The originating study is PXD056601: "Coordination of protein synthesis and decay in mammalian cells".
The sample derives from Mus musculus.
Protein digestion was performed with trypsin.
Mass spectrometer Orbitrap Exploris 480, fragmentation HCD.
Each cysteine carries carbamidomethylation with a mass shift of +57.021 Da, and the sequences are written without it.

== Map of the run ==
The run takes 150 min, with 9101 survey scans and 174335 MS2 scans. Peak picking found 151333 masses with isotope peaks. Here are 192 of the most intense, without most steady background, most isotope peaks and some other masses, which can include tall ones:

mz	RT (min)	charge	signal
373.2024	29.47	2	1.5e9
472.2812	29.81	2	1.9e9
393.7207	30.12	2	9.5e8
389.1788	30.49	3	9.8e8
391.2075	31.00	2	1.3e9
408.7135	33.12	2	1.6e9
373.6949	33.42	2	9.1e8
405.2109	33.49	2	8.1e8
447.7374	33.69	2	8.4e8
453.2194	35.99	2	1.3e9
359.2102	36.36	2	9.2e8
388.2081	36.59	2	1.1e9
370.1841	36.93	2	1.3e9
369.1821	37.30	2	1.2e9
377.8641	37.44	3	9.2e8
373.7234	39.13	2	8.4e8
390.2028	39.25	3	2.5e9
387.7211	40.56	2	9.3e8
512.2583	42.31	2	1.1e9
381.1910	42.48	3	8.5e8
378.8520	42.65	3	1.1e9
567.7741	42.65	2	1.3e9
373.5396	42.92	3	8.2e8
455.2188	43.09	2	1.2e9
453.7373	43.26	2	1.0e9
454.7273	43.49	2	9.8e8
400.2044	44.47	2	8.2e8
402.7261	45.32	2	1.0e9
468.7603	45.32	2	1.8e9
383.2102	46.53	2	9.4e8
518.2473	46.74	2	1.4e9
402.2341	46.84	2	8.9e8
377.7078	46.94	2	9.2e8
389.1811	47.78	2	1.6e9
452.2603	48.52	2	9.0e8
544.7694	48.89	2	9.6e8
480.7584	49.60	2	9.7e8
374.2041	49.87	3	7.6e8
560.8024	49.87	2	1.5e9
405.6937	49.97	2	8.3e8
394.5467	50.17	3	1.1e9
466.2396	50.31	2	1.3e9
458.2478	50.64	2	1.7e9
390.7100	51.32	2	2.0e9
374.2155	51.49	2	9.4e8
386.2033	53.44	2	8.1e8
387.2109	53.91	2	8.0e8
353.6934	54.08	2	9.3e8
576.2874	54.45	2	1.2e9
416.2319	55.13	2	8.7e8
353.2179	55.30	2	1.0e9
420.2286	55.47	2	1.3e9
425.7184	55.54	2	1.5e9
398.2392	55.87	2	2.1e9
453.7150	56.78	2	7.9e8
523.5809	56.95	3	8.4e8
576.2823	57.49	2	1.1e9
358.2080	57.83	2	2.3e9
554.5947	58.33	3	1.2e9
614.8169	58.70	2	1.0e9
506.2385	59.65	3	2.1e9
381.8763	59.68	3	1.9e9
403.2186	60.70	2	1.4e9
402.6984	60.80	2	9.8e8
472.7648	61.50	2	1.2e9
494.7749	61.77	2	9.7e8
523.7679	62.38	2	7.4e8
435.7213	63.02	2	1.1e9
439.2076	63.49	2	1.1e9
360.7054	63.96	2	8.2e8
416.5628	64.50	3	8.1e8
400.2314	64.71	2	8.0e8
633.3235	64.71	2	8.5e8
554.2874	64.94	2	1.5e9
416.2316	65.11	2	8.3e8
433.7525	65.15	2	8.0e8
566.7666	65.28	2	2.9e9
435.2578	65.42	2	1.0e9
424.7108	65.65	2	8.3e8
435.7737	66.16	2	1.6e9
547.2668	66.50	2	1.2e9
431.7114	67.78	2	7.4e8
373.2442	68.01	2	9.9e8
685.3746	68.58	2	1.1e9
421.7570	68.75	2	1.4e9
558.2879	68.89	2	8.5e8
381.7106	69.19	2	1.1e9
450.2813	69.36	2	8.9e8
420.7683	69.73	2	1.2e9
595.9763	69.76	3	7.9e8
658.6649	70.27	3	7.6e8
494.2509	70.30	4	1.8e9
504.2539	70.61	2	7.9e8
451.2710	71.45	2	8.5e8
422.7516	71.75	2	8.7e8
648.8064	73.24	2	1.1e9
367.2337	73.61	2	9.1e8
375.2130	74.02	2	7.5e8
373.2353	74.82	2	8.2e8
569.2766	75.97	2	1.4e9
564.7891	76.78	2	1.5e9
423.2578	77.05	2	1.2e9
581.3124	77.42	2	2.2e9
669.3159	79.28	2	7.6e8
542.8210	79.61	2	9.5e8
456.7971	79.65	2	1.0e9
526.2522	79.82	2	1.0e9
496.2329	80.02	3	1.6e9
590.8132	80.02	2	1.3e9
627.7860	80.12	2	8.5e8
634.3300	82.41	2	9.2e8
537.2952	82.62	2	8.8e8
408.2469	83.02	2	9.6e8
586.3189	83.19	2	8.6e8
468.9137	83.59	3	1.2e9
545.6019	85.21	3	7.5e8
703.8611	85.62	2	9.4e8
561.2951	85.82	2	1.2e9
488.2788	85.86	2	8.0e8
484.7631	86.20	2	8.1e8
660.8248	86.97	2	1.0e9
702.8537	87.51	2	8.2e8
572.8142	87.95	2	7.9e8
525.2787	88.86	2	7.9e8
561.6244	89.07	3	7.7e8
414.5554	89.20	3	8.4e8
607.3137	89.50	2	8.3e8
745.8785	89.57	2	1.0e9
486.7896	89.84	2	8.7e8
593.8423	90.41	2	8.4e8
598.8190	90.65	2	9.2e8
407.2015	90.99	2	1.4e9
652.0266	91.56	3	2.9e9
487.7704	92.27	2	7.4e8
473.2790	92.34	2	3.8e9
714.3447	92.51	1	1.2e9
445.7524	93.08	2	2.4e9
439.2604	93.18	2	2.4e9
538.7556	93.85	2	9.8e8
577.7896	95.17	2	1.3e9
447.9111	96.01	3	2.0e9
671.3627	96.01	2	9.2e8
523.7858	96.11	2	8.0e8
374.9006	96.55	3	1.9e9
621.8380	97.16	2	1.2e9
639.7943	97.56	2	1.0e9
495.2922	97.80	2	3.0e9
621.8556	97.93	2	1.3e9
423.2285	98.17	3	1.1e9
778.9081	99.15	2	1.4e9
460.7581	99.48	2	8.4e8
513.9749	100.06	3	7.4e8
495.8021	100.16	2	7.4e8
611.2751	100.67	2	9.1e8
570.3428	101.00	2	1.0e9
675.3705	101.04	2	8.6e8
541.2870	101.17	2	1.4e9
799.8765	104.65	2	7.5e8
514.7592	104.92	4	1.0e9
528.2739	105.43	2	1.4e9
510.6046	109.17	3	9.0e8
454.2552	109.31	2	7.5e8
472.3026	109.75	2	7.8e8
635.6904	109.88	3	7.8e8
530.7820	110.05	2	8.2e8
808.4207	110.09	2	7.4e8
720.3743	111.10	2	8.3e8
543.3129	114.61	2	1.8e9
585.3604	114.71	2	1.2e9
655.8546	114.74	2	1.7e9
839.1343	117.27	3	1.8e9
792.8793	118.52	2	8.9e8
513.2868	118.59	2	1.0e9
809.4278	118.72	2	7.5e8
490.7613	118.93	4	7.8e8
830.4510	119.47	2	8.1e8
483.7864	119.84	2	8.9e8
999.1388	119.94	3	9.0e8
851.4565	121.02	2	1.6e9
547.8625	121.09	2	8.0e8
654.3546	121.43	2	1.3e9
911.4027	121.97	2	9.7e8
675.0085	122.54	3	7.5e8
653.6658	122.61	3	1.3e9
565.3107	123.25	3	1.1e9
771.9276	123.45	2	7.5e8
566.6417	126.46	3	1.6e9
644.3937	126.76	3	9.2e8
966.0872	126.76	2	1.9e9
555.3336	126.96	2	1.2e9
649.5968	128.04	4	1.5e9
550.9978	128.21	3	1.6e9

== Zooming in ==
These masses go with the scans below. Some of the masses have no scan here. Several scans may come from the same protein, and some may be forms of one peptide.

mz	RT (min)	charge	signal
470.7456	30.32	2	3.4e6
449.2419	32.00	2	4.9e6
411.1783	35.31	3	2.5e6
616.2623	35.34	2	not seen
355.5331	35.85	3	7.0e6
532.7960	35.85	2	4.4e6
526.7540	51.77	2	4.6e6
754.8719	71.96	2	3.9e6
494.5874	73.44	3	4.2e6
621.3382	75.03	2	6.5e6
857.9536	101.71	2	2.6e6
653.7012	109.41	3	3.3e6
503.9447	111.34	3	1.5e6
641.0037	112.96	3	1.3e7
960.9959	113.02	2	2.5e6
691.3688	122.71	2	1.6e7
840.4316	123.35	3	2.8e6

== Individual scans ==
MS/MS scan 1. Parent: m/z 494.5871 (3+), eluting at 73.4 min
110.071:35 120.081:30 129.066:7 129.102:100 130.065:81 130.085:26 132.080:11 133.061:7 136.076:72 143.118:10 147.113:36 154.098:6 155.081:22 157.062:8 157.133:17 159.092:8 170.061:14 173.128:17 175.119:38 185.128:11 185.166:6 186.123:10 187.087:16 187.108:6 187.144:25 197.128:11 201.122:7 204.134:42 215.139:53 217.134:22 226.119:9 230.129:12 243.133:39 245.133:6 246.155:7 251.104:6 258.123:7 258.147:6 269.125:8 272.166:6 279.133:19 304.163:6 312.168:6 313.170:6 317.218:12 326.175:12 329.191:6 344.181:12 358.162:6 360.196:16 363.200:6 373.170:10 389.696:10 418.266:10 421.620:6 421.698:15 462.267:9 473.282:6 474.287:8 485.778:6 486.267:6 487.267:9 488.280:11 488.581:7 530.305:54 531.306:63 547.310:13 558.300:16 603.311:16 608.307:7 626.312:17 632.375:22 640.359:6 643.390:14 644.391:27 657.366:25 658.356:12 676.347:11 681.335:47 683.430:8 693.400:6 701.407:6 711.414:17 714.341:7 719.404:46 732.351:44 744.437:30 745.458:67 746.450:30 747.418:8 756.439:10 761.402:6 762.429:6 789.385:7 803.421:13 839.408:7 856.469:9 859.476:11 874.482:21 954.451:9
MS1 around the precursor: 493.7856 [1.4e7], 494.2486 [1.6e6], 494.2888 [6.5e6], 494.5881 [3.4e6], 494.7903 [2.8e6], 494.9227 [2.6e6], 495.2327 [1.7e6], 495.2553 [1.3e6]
Assignments: 147.113 [y1], 204.134 [y2], 317.218 [y3], 418.266 [y4], 547.310 [y5], 676.347 [y6], 839.408 [y7], 954.451 [y8], 129.102 [y1-18], 130.085 [y1-17], 186.123 [y2-18], 187.108 [y2-17], 201.122 [y4-17^2+], 269.125 [b3-18], 626.312 [b6-17], 313.170 [b6-18^2+], 789.385 [b7-17], 488.581 [parent-18^3+], 136.076 [imm(Y)]
Best candidate: QASLKDYEETIGK (0.99)
Source protein: Alpha-aminoadipic semialdehyde dehydrogenase (Aldh7a1, Q9DBF1)

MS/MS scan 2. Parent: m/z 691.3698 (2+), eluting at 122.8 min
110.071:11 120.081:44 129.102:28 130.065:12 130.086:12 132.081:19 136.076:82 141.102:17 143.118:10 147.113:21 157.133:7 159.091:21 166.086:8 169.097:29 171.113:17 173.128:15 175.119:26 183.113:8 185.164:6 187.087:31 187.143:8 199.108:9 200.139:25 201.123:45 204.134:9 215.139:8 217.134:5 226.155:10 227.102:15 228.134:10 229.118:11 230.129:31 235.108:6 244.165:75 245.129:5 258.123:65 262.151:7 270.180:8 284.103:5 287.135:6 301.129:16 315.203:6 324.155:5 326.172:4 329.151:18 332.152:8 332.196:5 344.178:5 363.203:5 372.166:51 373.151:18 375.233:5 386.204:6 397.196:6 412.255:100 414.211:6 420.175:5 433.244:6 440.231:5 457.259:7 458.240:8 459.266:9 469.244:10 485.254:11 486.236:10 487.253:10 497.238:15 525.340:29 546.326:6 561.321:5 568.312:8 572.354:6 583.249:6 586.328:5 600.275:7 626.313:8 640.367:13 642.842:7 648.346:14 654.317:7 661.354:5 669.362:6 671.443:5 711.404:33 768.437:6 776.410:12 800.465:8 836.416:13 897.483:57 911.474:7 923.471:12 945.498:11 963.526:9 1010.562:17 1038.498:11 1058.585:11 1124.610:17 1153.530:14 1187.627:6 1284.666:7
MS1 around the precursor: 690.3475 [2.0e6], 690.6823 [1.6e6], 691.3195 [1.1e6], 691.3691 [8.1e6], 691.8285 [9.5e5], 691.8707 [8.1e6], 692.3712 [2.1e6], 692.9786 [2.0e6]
Assignments: 147.113 [y1], 244.165 [y2], 315.203 [y3], 412.255 [y4], 525.340 [y5], 640.367 [y6], 711.404 [y7], 897.483 [y8], 1010.562 [y9], 1124.610 [y10], 258.123 [b2], 372.166 [b3], 485.254 [b4], 129.102 [y1-18], 130.086 [y1-17], 226.155 [y2-18], 230.129 [a2], 457.259 [a4], 326.172 [internal DIP], 373.151 [internal WAD], 414.211 [internal WNI], 486.236 [internal IWAD], 159.091 [imm(W)]
Best candidate: AWNIWADIPAPK (0.99)
Source protein: Alpha-aminoadipic semialdehyde dehydrogenase (Aldh7a1, Q9DBF1)
Likely also present: DLDDFQSWLSR (2+, m/z 691.32): 175.119 [y1], 229.118 [b2], 262.151 [y2], 375.233 [y3], 648.346 [y5], 776.410 [y6], 923.471 [y7], 1038.498 [y8], 1153.530 [y9]

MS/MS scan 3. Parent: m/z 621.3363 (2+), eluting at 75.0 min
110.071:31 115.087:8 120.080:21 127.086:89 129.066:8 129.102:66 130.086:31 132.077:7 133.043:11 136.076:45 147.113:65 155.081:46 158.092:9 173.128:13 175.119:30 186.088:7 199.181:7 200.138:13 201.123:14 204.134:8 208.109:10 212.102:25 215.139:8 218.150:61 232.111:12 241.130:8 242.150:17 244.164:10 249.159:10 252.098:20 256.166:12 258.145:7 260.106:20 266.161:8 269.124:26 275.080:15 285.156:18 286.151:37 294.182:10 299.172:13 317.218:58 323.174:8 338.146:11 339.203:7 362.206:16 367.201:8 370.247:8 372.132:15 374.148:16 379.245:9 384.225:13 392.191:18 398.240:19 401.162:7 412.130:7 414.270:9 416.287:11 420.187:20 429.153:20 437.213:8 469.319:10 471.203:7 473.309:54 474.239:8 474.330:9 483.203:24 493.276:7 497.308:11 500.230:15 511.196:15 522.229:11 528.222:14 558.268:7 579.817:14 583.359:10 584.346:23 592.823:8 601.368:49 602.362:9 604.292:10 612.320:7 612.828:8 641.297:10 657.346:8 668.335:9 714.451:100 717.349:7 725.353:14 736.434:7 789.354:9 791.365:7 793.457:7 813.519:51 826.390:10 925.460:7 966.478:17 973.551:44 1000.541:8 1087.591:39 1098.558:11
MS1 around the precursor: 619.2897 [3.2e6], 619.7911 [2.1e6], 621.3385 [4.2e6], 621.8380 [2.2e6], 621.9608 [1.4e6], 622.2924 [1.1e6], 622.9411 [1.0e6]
Assignments: 147.113 [y1], 218.150 [y2], 317.218 [y3], 416.287 [y4], 473.309 [y5], 601.368 [y6], 714.451 [y7], 813.519 [y8], 973.551 [y9], 1087.591 [y10], 592.823 [y11^2+], 155.081 [b2], 269.124 [b3], 429.153 [b4], 528.222 [b5], 826.390 [b8], 925.460 [b9], 129.102 [y1-18], 130.086 [y1-17], 200.138 [y2-18], 201.123 [y2-17], 584.346 [y6-17], 252.098 [b3-17], 412.130 [b4-17], 511.196 [b5-17], 127.086 [a2], 241.130 [a3], 401.162 [a4], 500.230 [a5], 612.828 [parent-17^2+], 158.092 [internal QG-28], 186.088 [internal QG], 212.102 [internal PN], 232.111 [internal CV-28], 242.150 [internal IQ], 256.166 [internal GVV], 260.106 [internal CV], 275.080 [internal NC], 285.156 [internal QGV], 299.172 [internal IQG], 372.132 [internal PNC], 374.148 [internal NCV], 384.225 [internal QGVV], 398.240 [internal VIQG], 471.203 [internal PNCV], 133.043 [imm(C(cam))]
Best candidate: GPNCVIQGVVAK (0.99)
Source protein: Structural maintenance of chromosomes flexible hinge domain-containing protein 1 (Smchd1, Q6P5D8)

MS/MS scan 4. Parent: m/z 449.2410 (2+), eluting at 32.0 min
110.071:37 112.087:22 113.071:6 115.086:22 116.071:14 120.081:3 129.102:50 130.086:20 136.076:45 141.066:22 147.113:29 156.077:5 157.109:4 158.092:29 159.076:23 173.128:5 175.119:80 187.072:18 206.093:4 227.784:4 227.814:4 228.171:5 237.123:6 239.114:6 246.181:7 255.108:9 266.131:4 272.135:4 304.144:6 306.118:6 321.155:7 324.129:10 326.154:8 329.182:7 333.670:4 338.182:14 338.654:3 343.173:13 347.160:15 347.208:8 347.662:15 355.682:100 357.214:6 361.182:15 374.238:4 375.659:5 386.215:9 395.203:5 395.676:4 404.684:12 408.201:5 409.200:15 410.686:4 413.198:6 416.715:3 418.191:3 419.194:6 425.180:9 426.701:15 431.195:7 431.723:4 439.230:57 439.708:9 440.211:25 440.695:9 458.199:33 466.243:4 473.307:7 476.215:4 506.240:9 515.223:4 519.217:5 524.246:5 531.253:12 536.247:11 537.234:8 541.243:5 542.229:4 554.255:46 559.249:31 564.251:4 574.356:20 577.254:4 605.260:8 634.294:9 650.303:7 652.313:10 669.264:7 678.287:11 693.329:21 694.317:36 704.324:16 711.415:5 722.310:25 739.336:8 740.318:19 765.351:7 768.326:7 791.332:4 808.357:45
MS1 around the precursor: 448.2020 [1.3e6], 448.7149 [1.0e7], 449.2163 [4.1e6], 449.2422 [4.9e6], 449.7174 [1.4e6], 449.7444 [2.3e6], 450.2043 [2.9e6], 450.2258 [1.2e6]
Assignments: 147.113 [y1], 246.181 [y2], 374.238 [y3], 473.307 [y4], 574.356 [y5], 711.415 [y6], 187.072 [b2], 324.129 [b3], 425.180 [b4], 524.246 [b5], 652.313 [b6], 129.102 [y1-18], 130.086 [y1-17], 228.171 [y2-18], 357.214 [y3-17], 347.208 [y6-18^2+], 306.118 [b3-18], 506.240 [b5-18], 634.294 [b6-18], 159.076 [a2], 110.071 [imm(H)]
Best candidate: GEHTVQVK (0.99)
Source protein: Structural maintenance of chromosomes flexible hinge domain-containing protein 1 (Smchd1, Q6P5D8)
Likely also present: ADRDTYR (2+, m/z 448.71): 175.119 [y1], 338.182 [y2], 343.173 [b3], 439.230 [y3], 458.199 [b4], 554.255 [y4], 559.249 [b5], 722.310 [b6]

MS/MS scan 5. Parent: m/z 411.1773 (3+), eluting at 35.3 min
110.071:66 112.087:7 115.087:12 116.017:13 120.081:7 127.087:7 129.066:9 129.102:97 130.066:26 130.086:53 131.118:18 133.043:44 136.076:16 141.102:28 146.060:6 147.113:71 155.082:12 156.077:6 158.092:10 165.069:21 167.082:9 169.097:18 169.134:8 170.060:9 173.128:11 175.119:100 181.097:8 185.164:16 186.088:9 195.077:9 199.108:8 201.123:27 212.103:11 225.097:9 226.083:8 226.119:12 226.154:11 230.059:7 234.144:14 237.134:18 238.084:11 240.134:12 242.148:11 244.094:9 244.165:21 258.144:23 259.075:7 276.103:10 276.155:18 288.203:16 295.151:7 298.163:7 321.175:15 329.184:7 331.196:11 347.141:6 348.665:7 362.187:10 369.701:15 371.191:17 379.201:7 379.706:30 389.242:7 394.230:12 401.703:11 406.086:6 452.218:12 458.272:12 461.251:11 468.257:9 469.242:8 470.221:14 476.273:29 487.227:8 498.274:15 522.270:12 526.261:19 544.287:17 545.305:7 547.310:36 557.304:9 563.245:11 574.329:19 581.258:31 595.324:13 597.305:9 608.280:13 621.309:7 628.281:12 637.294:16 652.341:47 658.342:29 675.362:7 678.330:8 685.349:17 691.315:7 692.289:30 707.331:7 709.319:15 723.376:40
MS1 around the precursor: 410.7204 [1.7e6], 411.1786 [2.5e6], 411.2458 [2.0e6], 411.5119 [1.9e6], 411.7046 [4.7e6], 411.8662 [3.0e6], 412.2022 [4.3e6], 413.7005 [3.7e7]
Assignments: 147.113 [y1], 244.165 [y2], 331.196 [y3], 468.257 [y4], 628.281 [y5], 371.191 [y6^2+], 129.102 [y1-18], 130.086 [y1-17], 226.154 [y2-18], 226.119 [y4-17^2+], 362.187 [y6-18^2+], 470.221 [y8-18^2+], 133.043 [a1], 110.071 [imm(H)]
Best candidate: CNESLCHSPK (0.99)
Source protein: Structural maintenance of chromosomes flexible hinge domain-containing protein 1 (Smchd1, Q6P5D8)
Likely also present: M(ox)QASIEK (2+, m/z 411.70): 276.103 [b2], 276.155 [y2], 347.141 [b3], 476.273 [y4], 547.310 [y5], 675.362 [y6]

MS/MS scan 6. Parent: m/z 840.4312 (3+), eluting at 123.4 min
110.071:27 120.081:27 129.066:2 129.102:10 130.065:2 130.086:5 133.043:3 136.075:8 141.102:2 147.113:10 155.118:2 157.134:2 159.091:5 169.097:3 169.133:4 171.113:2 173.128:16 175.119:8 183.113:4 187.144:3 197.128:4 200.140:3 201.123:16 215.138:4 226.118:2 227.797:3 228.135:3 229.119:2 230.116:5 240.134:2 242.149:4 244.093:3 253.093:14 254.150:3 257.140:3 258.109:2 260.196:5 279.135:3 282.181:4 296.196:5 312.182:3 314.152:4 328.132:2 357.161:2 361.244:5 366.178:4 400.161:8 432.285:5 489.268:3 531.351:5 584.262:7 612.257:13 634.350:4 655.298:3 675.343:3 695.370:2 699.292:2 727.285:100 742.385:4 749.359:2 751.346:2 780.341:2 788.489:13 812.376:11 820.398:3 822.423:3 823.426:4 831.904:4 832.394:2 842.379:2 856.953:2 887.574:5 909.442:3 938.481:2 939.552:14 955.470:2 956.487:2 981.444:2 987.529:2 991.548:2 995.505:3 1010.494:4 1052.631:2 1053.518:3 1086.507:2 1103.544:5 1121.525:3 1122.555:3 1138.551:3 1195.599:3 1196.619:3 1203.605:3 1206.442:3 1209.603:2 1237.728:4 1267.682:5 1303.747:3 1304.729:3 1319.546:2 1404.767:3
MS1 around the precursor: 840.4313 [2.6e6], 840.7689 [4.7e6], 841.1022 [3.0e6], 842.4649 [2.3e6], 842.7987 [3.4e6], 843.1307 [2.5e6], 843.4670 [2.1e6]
Assignments: 147.113 [y1], 260.196 [y2], 361.244 [y3], 432.285 [y4], 531.351 [y5], 788.489 [y8], 1404.767 [y14], 856.953 [y17^2+], 938.481 [y18^2+], 995.505 [y19^2+], 1103.544 [y21^2+], 1203.605 [y23^2+], 201.123 [b2], 129.102 [y1-18], 130.086 [y1-17], 183.113 [b2-18], 296.196 [b3-18], 173.128 [a2], 110.071 [imm(H)], 136.075 [imm(Y)]
Best candidate: LSITDNYGNHTGMDLVGTVVATIK (0.99)
Source protein: Structural maintenance of chromosomes flexible hinge domain-containing protein 1 (Smchd1, Q6P5D8)

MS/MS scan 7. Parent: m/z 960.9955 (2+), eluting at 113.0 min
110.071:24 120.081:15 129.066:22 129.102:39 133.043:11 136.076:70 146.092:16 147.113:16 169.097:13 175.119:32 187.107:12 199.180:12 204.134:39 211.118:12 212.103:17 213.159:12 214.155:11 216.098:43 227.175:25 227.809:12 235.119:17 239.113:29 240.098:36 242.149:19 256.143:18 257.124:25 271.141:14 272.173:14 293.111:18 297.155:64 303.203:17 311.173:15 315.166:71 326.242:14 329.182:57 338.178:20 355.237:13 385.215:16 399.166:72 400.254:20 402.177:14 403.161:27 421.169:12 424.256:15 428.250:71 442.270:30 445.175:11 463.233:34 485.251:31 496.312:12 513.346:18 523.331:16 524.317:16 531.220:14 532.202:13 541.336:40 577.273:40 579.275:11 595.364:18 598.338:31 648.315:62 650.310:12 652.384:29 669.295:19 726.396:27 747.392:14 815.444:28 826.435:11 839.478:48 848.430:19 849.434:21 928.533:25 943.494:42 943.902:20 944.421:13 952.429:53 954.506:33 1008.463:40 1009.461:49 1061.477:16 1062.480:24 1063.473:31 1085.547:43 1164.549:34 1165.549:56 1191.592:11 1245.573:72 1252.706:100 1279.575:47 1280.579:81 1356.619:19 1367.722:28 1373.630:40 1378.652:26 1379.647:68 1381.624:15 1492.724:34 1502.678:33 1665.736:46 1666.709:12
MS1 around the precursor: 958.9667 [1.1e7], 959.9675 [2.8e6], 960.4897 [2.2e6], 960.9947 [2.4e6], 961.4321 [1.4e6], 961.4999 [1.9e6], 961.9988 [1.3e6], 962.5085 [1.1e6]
Assignments: 147.113 [y1], 385.215 [y3], 595.364 [y5], 652.384 [y6], 815.444 [y7], 928.533 [y8], 1252.706 [y11], 1367.722 [y12], 271.141 [b3], 669.295 [b6], 129.102 [a2], 110.071 [imm(H)], 136.076 [imm(Y)]
Best candidate: VGNPWDPNILYGPLHTK (0.90)
Source protein: Alpha-aminoadipic semialdehyde dehydrogenase (Aldh7a1, Q9DBF1)

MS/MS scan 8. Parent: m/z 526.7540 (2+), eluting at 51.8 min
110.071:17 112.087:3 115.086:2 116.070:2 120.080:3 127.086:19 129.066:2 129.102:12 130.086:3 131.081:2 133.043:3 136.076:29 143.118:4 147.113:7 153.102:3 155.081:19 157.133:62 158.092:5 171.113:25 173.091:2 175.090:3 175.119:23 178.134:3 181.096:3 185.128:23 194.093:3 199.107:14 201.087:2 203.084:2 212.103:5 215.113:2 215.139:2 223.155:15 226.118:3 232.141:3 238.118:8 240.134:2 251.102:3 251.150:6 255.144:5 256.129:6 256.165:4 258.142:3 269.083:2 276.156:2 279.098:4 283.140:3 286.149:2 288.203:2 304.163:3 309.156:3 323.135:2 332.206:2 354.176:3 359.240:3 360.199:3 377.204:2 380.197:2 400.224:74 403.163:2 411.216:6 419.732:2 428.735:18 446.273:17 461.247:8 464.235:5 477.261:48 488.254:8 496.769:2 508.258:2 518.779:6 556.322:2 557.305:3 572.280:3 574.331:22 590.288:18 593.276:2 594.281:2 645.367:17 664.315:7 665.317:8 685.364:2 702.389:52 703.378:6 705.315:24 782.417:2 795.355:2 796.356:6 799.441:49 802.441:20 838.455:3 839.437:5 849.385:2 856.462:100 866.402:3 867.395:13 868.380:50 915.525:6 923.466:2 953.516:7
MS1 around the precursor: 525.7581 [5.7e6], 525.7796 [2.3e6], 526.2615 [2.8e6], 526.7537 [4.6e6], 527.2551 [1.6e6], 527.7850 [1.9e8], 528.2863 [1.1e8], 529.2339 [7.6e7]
Assignments: 175.119 [y1], 232.141 [y2], 360.199 [y3], 461.247 [y4], 590.288 [y5], 705.315 [y6], 868.380 [y7], 185.128 [b2], 158.092 [y1-17], 215.113 [y2-17], 572.280 [y5-18], 157.133 [a2], 112.087 [imm(R-17)], 136.076 [imm(Y)]
Best candidate: AIYDETQGR (0.99)
Source protein: Structural maintenance of chromosomes flexible hinge domain-containing protein 1 (Smchd1, Q6P5D8)

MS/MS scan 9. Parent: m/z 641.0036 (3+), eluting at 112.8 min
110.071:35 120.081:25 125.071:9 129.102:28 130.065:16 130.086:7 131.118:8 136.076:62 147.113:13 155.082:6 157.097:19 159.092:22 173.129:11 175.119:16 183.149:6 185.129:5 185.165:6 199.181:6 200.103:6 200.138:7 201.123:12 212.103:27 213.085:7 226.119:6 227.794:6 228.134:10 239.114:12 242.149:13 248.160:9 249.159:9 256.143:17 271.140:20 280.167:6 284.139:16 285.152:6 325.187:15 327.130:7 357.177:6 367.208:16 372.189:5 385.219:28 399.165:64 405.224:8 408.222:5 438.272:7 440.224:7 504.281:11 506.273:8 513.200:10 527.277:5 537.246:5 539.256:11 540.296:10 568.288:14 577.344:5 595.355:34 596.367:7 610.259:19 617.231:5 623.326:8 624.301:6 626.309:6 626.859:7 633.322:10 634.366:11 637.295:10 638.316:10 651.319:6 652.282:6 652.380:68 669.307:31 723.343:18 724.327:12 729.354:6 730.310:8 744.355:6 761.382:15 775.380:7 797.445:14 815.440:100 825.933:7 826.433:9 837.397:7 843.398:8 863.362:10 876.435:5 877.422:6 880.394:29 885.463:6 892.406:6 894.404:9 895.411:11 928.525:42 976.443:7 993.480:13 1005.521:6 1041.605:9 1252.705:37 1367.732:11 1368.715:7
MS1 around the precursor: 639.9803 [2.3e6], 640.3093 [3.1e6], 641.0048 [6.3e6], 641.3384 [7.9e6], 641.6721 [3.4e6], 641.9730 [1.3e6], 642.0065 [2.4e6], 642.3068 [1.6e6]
Same neutral mass as scan 7, at another charge and at about the same time. Shared peaks include scan 7's y1, y3, y5, y6, y7, y8, y11 and y12.
Assignments: 147.113 [y1], 248.160 [y2], 385.219 [y3], 595.355 [y5], 652.380 [y6], 815.440 [y7], 408.222 [y7^2+], 928.525 [y8], 1041.605 [y9], 1252.705 [y11], 626.859 [y11^2+], 1367.732 [y12], 825.933 [y14^2+], 157.097 [b2], 271.140 [b3], 880.394 [b8], 993.480 [b9], 130.086 [y1-17], 367.208 [y3-18], 577.344 [y5-18], 634.366 [y6-18], 537.246 [b5-17], 863.362 [b8-17], 976.443 [b9-17], 129.102 [a2], 155.082 [internal GP], 200.138 [internal NI-28], 212.103 [internal NP], 213.085 [internal DP], 228.134 [internal NI], 239.114 [internal HT], 256.143 [internal PW-28], 284.139 [internal PW], 325.187 [internal PNI], 327.130 [internal DPN], 399.165 [internal PWD], 405.224 [internal GPLH], 438.272 [internal PNIL], 504.281 [internal NILY], 610.259 [internal PWDPN], 723.343 [internal PWDPNI], 110.071 [imm(H)], 136.076 [imm(Y)], 159.092 [imm(W)], 826.433 [y14^2+ 13C]
Best candidate: VGNPWDPNILYGPLHTK (0.99)
Source protein: Alpha-aminoadipic semialdehyde dehydrogenase (Aldh7a1, Q9DBF1)

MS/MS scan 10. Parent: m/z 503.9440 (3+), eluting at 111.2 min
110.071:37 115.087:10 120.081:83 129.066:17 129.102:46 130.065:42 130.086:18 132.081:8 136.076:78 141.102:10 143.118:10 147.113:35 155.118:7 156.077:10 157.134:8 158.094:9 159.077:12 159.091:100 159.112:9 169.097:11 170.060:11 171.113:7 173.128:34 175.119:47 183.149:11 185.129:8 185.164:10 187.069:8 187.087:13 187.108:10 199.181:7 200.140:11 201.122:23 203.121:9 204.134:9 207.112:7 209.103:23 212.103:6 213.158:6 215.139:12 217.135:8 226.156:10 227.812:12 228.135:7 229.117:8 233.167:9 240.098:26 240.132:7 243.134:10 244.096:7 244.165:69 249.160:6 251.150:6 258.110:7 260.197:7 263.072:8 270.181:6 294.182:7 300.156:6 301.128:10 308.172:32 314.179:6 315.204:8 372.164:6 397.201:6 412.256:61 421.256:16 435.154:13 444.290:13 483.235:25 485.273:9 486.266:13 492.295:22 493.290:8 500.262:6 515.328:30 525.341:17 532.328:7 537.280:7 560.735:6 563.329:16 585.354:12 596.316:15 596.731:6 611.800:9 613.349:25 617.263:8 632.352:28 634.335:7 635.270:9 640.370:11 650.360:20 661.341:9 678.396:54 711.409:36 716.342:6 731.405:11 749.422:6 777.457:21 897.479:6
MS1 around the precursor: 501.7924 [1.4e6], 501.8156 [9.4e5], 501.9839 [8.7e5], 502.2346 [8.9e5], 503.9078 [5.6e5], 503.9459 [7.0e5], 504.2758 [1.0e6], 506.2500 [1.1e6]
Relative to scan 2, the neutral mass is about 128.09 Da heavier. Shared peaks include that scan's y1, y2, y3, y4, y5, y6, y7 and y8. Shifted by that mass: scan 2's b3 to 500.262 (b4 here), b4 to 613.349 (b5 here).
Assignments: 147.113 [y1], 244.165 [y2], 315.204 [y3], 412.256 [y4], 525.341 [y5], 640.370 [y6], 711.409 [y7], 897.479 [y8], 200.140 [b2], 500.262 [b4], 613.349 [b5], 129.102 [y1-18], 130.086 [y1-17], 226.156 [y2-18], 483.235 [b4-17], 596.316 [b5-17], 585.354 [a5], 300.156 [internal ADI], 372.164 [internal AWN], 159.091 [imm(W)]
Best candidate: KAWNIWADIPAPK (0.99)
Source protein: Alpha-aminoadipic semialdehyde dehydrogenase (Aldh7a1, Q9DBF1)

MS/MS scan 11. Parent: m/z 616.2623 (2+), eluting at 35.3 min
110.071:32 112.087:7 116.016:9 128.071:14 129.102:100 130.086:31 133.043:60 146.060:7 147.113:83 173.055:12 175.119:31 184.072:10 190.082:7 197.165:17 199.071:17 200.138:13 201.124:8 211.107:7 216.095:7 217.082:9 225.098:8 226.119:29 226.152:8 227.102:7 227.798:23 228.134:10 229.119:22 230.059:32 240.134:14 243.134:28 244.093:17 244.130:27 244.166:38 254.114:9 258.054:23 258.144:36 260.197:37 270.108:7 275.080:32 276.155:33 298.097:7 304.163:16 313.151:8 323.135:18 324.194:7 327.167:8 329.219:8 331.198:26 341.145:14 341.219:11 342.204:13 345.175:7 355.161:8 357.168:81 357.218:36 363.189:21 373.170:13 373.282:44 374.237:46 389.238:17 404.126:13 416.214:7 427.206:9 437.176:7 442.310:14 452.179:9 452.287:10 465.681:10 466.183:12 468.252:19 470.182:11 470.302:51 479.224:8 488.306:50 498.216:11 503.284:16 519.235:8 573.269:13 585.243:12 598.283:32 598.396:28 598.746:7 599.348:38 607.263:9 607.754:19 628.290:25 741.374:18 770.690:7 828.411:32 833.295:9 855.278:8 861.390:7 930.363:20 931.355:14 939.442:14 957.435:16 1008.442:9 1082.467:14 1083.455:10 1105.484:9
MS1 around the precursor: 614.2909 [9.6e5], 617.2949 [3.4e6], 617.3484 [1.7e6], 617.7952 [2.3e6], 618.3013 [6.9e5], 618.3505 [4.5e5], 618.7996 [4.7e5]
Same neutral mass as scan 5, at another charge and at about the same time. The peaks in common include that scan's y1, y2, y3, y4 and y5.
Assignments: 147.113 [y1], 244.166 [y2], 331.198 [y3], 468.252 [y4], 628.290 [y5], 741.374 [y6], 828.411 [y7], 957.435 [y8], 479.224 [y8^2+], 275.080 [b2], 404.126 [b3], 129.102 [y1-18], 130.086 [y1-17], 939.442 [y8-18], 258.054 [b2-17], 133.043 [a1], 607.263 [parent-18^2+], 607.754 [parent-17^2+], 498.216 [internal SLCH], 110.071 [imm(H)]
Best candidate: CNESLCHSPK (0.99)
Source protein: Structural maintenance of chromosomes flexible hinge domain-containing protein 1 (Smchd1, Q6P5D8)

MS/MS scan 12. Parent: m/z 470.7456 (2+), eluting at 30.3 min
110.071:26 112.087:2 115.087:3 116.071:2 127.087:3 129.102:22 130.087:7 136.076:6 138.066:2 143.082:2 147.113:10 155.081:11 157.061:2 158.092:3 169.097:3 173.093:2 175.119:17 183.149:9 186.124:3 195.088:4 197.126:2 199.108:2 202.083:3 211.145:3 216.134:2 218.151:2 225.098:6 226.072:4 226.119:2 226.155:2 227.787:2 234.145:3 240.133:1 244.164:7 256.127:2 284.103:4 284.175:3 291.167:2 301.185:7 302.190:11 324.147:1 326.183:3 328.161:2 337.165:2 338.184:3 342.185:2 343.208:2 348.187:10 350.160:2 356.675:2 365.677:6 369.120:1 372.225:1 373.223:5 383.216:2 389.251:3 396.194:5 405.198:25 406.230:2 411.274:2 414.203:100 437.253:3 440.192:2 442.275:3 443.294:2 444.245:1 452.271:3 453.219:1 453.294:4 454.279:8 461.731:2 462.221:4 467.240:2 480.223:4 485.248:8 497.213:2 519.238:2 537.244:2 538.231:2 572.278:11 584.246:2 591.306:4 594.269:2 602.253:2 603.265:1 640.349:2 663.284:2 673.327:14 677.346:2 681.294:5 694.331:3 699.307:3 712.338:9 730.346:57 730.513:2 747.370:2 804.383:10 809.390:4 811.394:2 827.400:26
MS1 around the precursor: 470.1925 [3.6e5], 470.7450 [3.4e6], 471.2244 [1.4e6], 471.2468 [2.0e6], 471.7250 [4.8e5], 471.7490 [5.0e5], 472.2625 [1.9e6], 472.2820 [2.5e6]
Assignments: 147.113 [y1], 234.145 [y2], 291.167 [y3], 348.187 [y4], 485.248 [y5], 572.278 [y6], 673.327 [y7], 337.165 [y7^2+], 730.346 [y8], 365.677 [y8^2+], 827.400 [y9], 414.203 [y9^2+], 211.145 [b2], 129.102 [y1-18], 130.087 [y1-17], 216.134 [y2-18], 467.240 [y5-18], 328.161 [y7-18^2+], 712.338 [y8-18], 356.675 [y8-18^2+], 809.390 [y9-18], 405.198 [y9-18^2+], 183.149 [a2], 127.087 [internal PG-28], 155.081 [internal PG], 195.088 [internal HG], 202.083 [internal GGS], 225.098 [internal SH], 256.127 [internal PGT], 480.223 [internal PGTSH], 537.244 [internal PGTSHG], 110.071 [imm(H)]
Best candidate: LPGTSHGGSK (0.99)
Source protein: Structural maintenance of chromosomes flexible hinge domain-containing protein 1 (Smchd1, Q6P5D8)

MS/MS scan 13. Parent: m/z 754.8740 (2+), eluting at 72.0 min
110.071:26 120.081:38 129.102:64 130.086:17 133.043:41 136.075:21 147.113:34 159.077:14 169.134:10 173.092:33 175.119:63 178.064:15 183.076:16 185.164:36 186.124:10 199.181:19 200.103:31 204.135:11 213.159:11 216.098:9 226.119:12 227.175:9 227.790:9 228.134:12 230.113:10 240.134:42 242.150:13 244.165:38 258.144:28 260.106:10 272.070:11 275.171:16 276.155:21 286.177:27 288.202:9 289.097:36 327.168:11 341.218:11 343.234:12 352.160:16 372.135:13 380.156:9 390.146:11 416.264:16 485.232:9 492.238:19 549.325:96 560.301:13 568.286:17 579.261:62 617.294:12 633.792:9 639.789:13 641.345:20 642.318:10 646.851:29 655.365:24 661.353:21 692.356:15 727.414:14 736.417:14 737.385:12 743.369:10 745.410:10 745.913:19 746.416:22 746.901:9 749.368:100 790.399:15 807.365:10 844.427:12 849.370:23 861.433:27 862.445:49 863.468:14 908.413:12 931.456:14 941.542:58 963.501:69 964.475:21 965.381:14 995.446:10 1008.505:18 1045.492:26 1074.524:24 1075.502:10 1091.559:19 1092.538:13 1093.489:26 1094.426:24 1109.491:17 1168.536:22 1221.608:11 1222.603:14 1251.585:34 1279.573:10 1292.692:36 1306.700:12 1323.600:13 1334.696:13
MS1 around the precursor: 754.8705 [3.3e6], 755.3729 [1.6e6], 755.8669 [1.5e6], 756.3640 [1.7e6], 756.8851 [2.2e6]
Assignments: 147.113 [y1], 276.155 [y2], 492.238 [y4], 579.261 [y5], 692.356 [y6], 749.368 [y7], 862.445 [y8], 963.501 [y9], 1091.559 [y10], 1251.585 [y11], 159.077 [b2], 258.144 [b3], 129.102 [y1-18], 130.086 [y1-17], 1074.524 [y10-17], 617.294 [y11-18^2+], 240.134 [b3-18], 372.135 [internal CQT-18], 390.146 [internal CQT], 133.043 [imm(C(cam))]
Best candidate: ASVCQTIGISSEEK (0.90)
Source protein: Structural maintenance of chromosomes flexible hinge domain-containing protein 1 (Smchd1, Q6P5D8)

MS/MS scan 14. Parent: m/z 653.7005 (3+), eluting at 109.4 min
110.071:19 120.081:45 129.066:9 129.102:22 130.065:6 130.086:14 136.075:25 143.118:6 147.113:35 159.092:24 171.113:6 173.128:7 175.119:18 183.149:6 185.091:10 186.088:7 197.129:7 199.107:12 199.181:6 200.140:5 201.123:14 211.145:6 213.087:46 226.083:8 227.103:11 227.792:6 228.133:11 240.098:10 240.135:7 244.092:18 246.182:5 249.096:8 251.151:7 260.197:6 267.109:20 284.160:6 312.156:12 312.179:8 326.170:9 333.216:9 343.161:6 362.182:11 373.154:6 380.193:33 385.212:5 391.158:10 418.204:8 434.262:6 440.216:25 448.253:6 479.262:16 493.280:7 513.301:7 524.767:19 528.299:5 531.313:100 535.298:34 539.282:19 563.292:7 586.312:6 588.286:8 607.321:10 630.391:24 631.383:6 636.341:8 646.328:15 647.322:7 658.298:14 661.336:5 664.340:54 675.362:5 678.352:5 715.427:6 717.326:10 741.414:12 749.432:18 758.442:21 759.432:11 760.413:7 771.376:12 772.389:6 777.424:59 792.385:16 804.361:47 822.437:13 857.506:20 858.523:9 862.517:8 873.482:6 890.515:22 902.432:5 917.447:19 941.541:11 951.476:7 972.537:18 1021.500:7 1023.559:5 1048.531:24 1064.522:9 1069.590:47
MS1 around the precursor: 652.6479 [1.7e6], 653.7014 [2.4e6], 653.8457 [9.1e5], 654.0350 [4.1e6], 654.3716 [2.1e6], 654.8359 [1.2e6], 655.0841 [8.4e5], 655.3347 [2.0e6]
Assignments: 147.113 [y1], 246.182 [y2], 333.216 [y3], 434.262 [y4], 531.313 [y5], 758.442 [y7], 857.506 [y8], 972.537 [y9], 1069.590 [y10], 535.298 [y10^2+], 267.109 [b2], 380.193 [b3], 479.262 [b4], 240.135 [b4^2+], 607.321 [b5], 664.340 [b6], 777.424 [b7], 890.515 [b8], 129.102 [y1-18], 130.086 [y1-17], 513.301 [y5-18], 741.414 [y7-17], 249.096 [b2-18], 362.182 [b3-18], 646.328 [b6-18], 647.322 [b6-17], 873.482 [b8-17], 749.432 [a7], 862.517 [a8], 143.118 [internal GL-28], 171.113 [internal GL], 183.149 [internal LP-28], 185.091 [internal PD-28], 186.088 [internal QG], 197.129 [internal VP], 199.107 [internal PT], 200.140 [internal VQ-28], 211.145 [internal LP], 213.087 [internal PD], 228.133 [internal VQ], 251.151 [internal HL], 312.156 [internal PDV], 326.170 [internal LPD], 343.161 [internal DVQ], 440.216 [internal PDVQ], 539.282 [internal PDVQV], 110.071 [imm(H)]
Best candidate: EHLVQGLLPDVQVPTSVK (0.99)
Source protein: Structural maintenance of chromosomes flexible hinge domain-containing protein 1 (Smchd1, Q6P5D8)

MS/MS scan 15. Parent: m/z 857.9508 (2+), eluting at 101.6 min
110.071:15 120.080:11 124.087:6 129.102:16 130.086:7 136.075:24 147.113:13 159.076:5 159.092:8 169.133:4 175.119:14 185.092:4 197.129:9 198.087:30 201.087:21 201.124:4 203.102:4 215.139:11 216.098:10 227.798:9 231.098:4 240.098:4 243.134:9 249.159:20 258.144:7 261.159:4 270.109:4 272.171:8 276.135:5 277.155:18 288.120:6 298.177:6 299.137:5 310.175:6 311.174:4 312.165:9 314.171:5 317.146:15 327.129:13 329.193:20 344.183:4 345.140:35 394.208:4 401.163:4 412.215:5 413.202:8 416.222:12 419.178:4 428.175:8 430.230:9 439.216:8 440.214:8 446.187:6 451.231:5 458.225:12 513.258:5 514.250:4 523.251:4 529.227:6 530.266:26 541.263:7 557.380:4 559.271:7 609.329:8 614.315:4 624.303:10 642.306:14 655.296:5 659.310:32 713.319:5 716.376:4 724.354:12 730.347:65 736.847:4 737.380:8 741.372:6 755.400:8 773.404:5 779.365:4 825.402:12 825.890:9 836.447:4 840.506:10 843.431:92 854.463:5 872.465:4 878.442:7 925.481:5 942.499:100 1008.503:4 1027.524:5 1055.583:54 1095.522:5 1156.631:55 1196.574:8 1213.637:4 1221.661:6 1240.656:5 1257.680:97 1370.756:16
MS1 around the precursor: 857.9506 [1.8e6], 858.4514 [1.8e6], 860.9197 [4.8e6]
Assignments: 175.119 [y1], 329.193 [y3], 416.222 [y4], 530.266 [y5], 659.310 [y6], 730.347 [y7], 843.431 [y8], 942.499 [y9], 1055.583 [y10], 1156.631 [y11], 1257.680 [y12], 1370.756 [y13], 216.098 [b3], 345.140 [b4], 458.225 [b5], 559.271 [b6], 773.404 [b8], 872.465 [b9], 312.165 [y3-17], 713.319 [y7-17], 925.481 [y9-17], 1240.656 [y12-17], 198.087 [b3-18], 327.129 [b4-18], 440.214 [b5-18], 541.263 [b6-18], 642.306 [b7-18], 854.463 [b9-18], 317.146 [a4], 430.230 [a5], 159.076 [internal SA], 185.092 [internal SP], 197.129 [internal IT-18], 201.087 [internal AE], 203.102 [internal TT], 215.139 [internal IT], 243.134 [internal EI], 270.109 [internal SAE-18], 288.120 [internal SAE], 299.137 [internal NSP], 314.171 [internal AEI], 344.183 [internal EIT], 428.175 [internal ENSP]
Best candidate: GSAEITTLVLAENSPGR (0.99)
Source protein: Structural maintenance of chromosomes flexible hinge domain-containing protein 1 (Smchd1, Q6P5D8)

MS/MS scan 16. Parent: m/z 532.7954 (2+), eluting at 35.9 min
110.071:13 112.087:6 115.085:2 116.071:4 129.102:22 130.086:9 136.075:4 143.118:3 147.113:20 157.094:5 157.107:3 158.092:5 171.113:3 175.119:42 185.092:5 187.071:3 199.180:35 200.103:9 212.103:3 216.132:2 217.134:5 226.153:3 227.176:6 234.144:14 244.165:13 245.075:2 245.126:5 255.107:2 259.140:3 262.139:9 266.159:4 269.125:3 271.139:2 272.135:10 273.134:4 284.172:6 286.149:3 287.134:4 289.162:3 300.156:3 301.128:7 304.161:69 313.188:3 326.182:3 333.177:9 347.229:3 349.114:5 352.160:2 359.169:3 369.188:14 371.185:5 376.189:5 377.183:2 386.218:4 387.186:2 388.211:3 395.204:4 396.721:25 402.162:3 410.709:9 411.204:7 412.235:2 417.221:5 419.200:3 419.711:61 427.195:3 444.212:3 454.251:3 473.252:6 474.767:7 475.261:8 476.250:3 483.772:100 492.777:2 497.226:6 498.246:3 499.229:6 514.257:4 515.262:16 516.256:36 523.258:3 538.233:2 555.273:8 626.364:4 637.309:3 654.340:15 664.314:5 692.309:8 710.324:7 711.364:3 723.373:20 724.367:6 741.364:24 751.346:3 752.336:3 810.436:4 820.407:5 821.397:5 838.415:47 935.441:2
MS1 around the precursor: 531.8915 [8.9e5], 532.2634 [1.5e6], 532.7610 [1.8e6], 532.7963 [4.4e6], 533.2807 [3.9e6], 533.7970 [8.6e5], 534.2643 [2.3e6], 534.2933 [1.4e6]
Assignments: 147.113 [y1], 284.172 [y2], 412.235 [y3], 741.364 [y6], 371.185 [y6^2+], 838.415 [y7], 419.711 [y7^2+], 476.250 [y8^2+], 227.176 [b2], 129.102 [y1-18], 130.086 [y1-17], 266.159 [y2-18], 395.204 [y3-17], 523.258 [y4-17], 637.309 [y5-17], 820.407 [y7-18], 821.397 [y7-17], 410.709 [y7-18^2+], 199.180 [a2], 427.195 [internal PSNQ], 692.309 [internal PSNQQH], 110.071 [imm(H)]
Best candidate: LLPSNQQHK (0.99)
Source protein: Structural maintenance of chromosomes flexible hinge domain-containing protein 1 (Smchd1, Q6P5D8)

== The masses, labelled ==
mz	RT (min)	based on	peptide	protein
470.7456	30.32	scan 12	LPGTSHGGSK	Smchd1
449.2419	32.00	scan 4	GEHTVQVK	Smchd1
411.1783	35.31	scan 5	CNESLCHSPK	Smchd1
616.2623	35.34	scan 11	CNESLCHSPK	Smchd1
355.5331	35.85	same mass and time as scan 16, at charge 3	LLPSNQQHK	Smchd1
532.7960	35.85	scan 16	LLPSNQQHK	Smchd1
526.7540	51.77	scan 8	AIYDETQGR	Smchd1
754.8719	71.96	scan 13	ASVCQTIGISSEEK	Smchd1
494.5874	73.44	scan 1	QASLKDYEETIGK	Aldh7a1
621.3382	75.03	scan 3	GPNCVIQGVVAK	Smchd1
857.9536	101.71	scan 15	GSAEITTLVLAENSPGR	Smchd1
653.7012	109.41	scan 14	EHLVQGLLPDVQVPTSVK	Smchd1
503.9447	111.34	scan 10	KAWNIWADIPAPK	Aldh7a1
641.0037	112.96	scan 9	VGNPWDPNILYGPLHTK	Aldh7a1
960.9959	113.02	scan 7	VGNPWDPNILYGPLHTK	Aldh7a1
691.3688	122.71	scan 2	AWNIWADIPAPK	Aldh7a1
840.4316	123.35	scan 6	LSITDNYGNHTGMDLVGTVVATIK	Smchd1

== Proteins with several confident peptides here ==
- Scans 1, 2, 7, 9 and 10: 4 peptides of Alpha-aminoadipic semialdehyde dehydrogenase (Aldh7a1, Q9DBF1). These scans cover residues 82-94, 97-109 and 359-375 of its 539 residues.
- Scans 3, 4, 5, 6, 8, 11, 12, 13, 14, 15 and 16: 10 peptides of Structural maintenance of chromosomes flexible hinge domain-containing protein 1 (Smchd1, Q6P5D8). These scans cover residues 58-71, 733-742, 880-891, 1103-1120, 1311-1319, 1338-1345, 1520-1543, 1569-1585, 1763-1771 and 1968-1977 of its 2007 residues.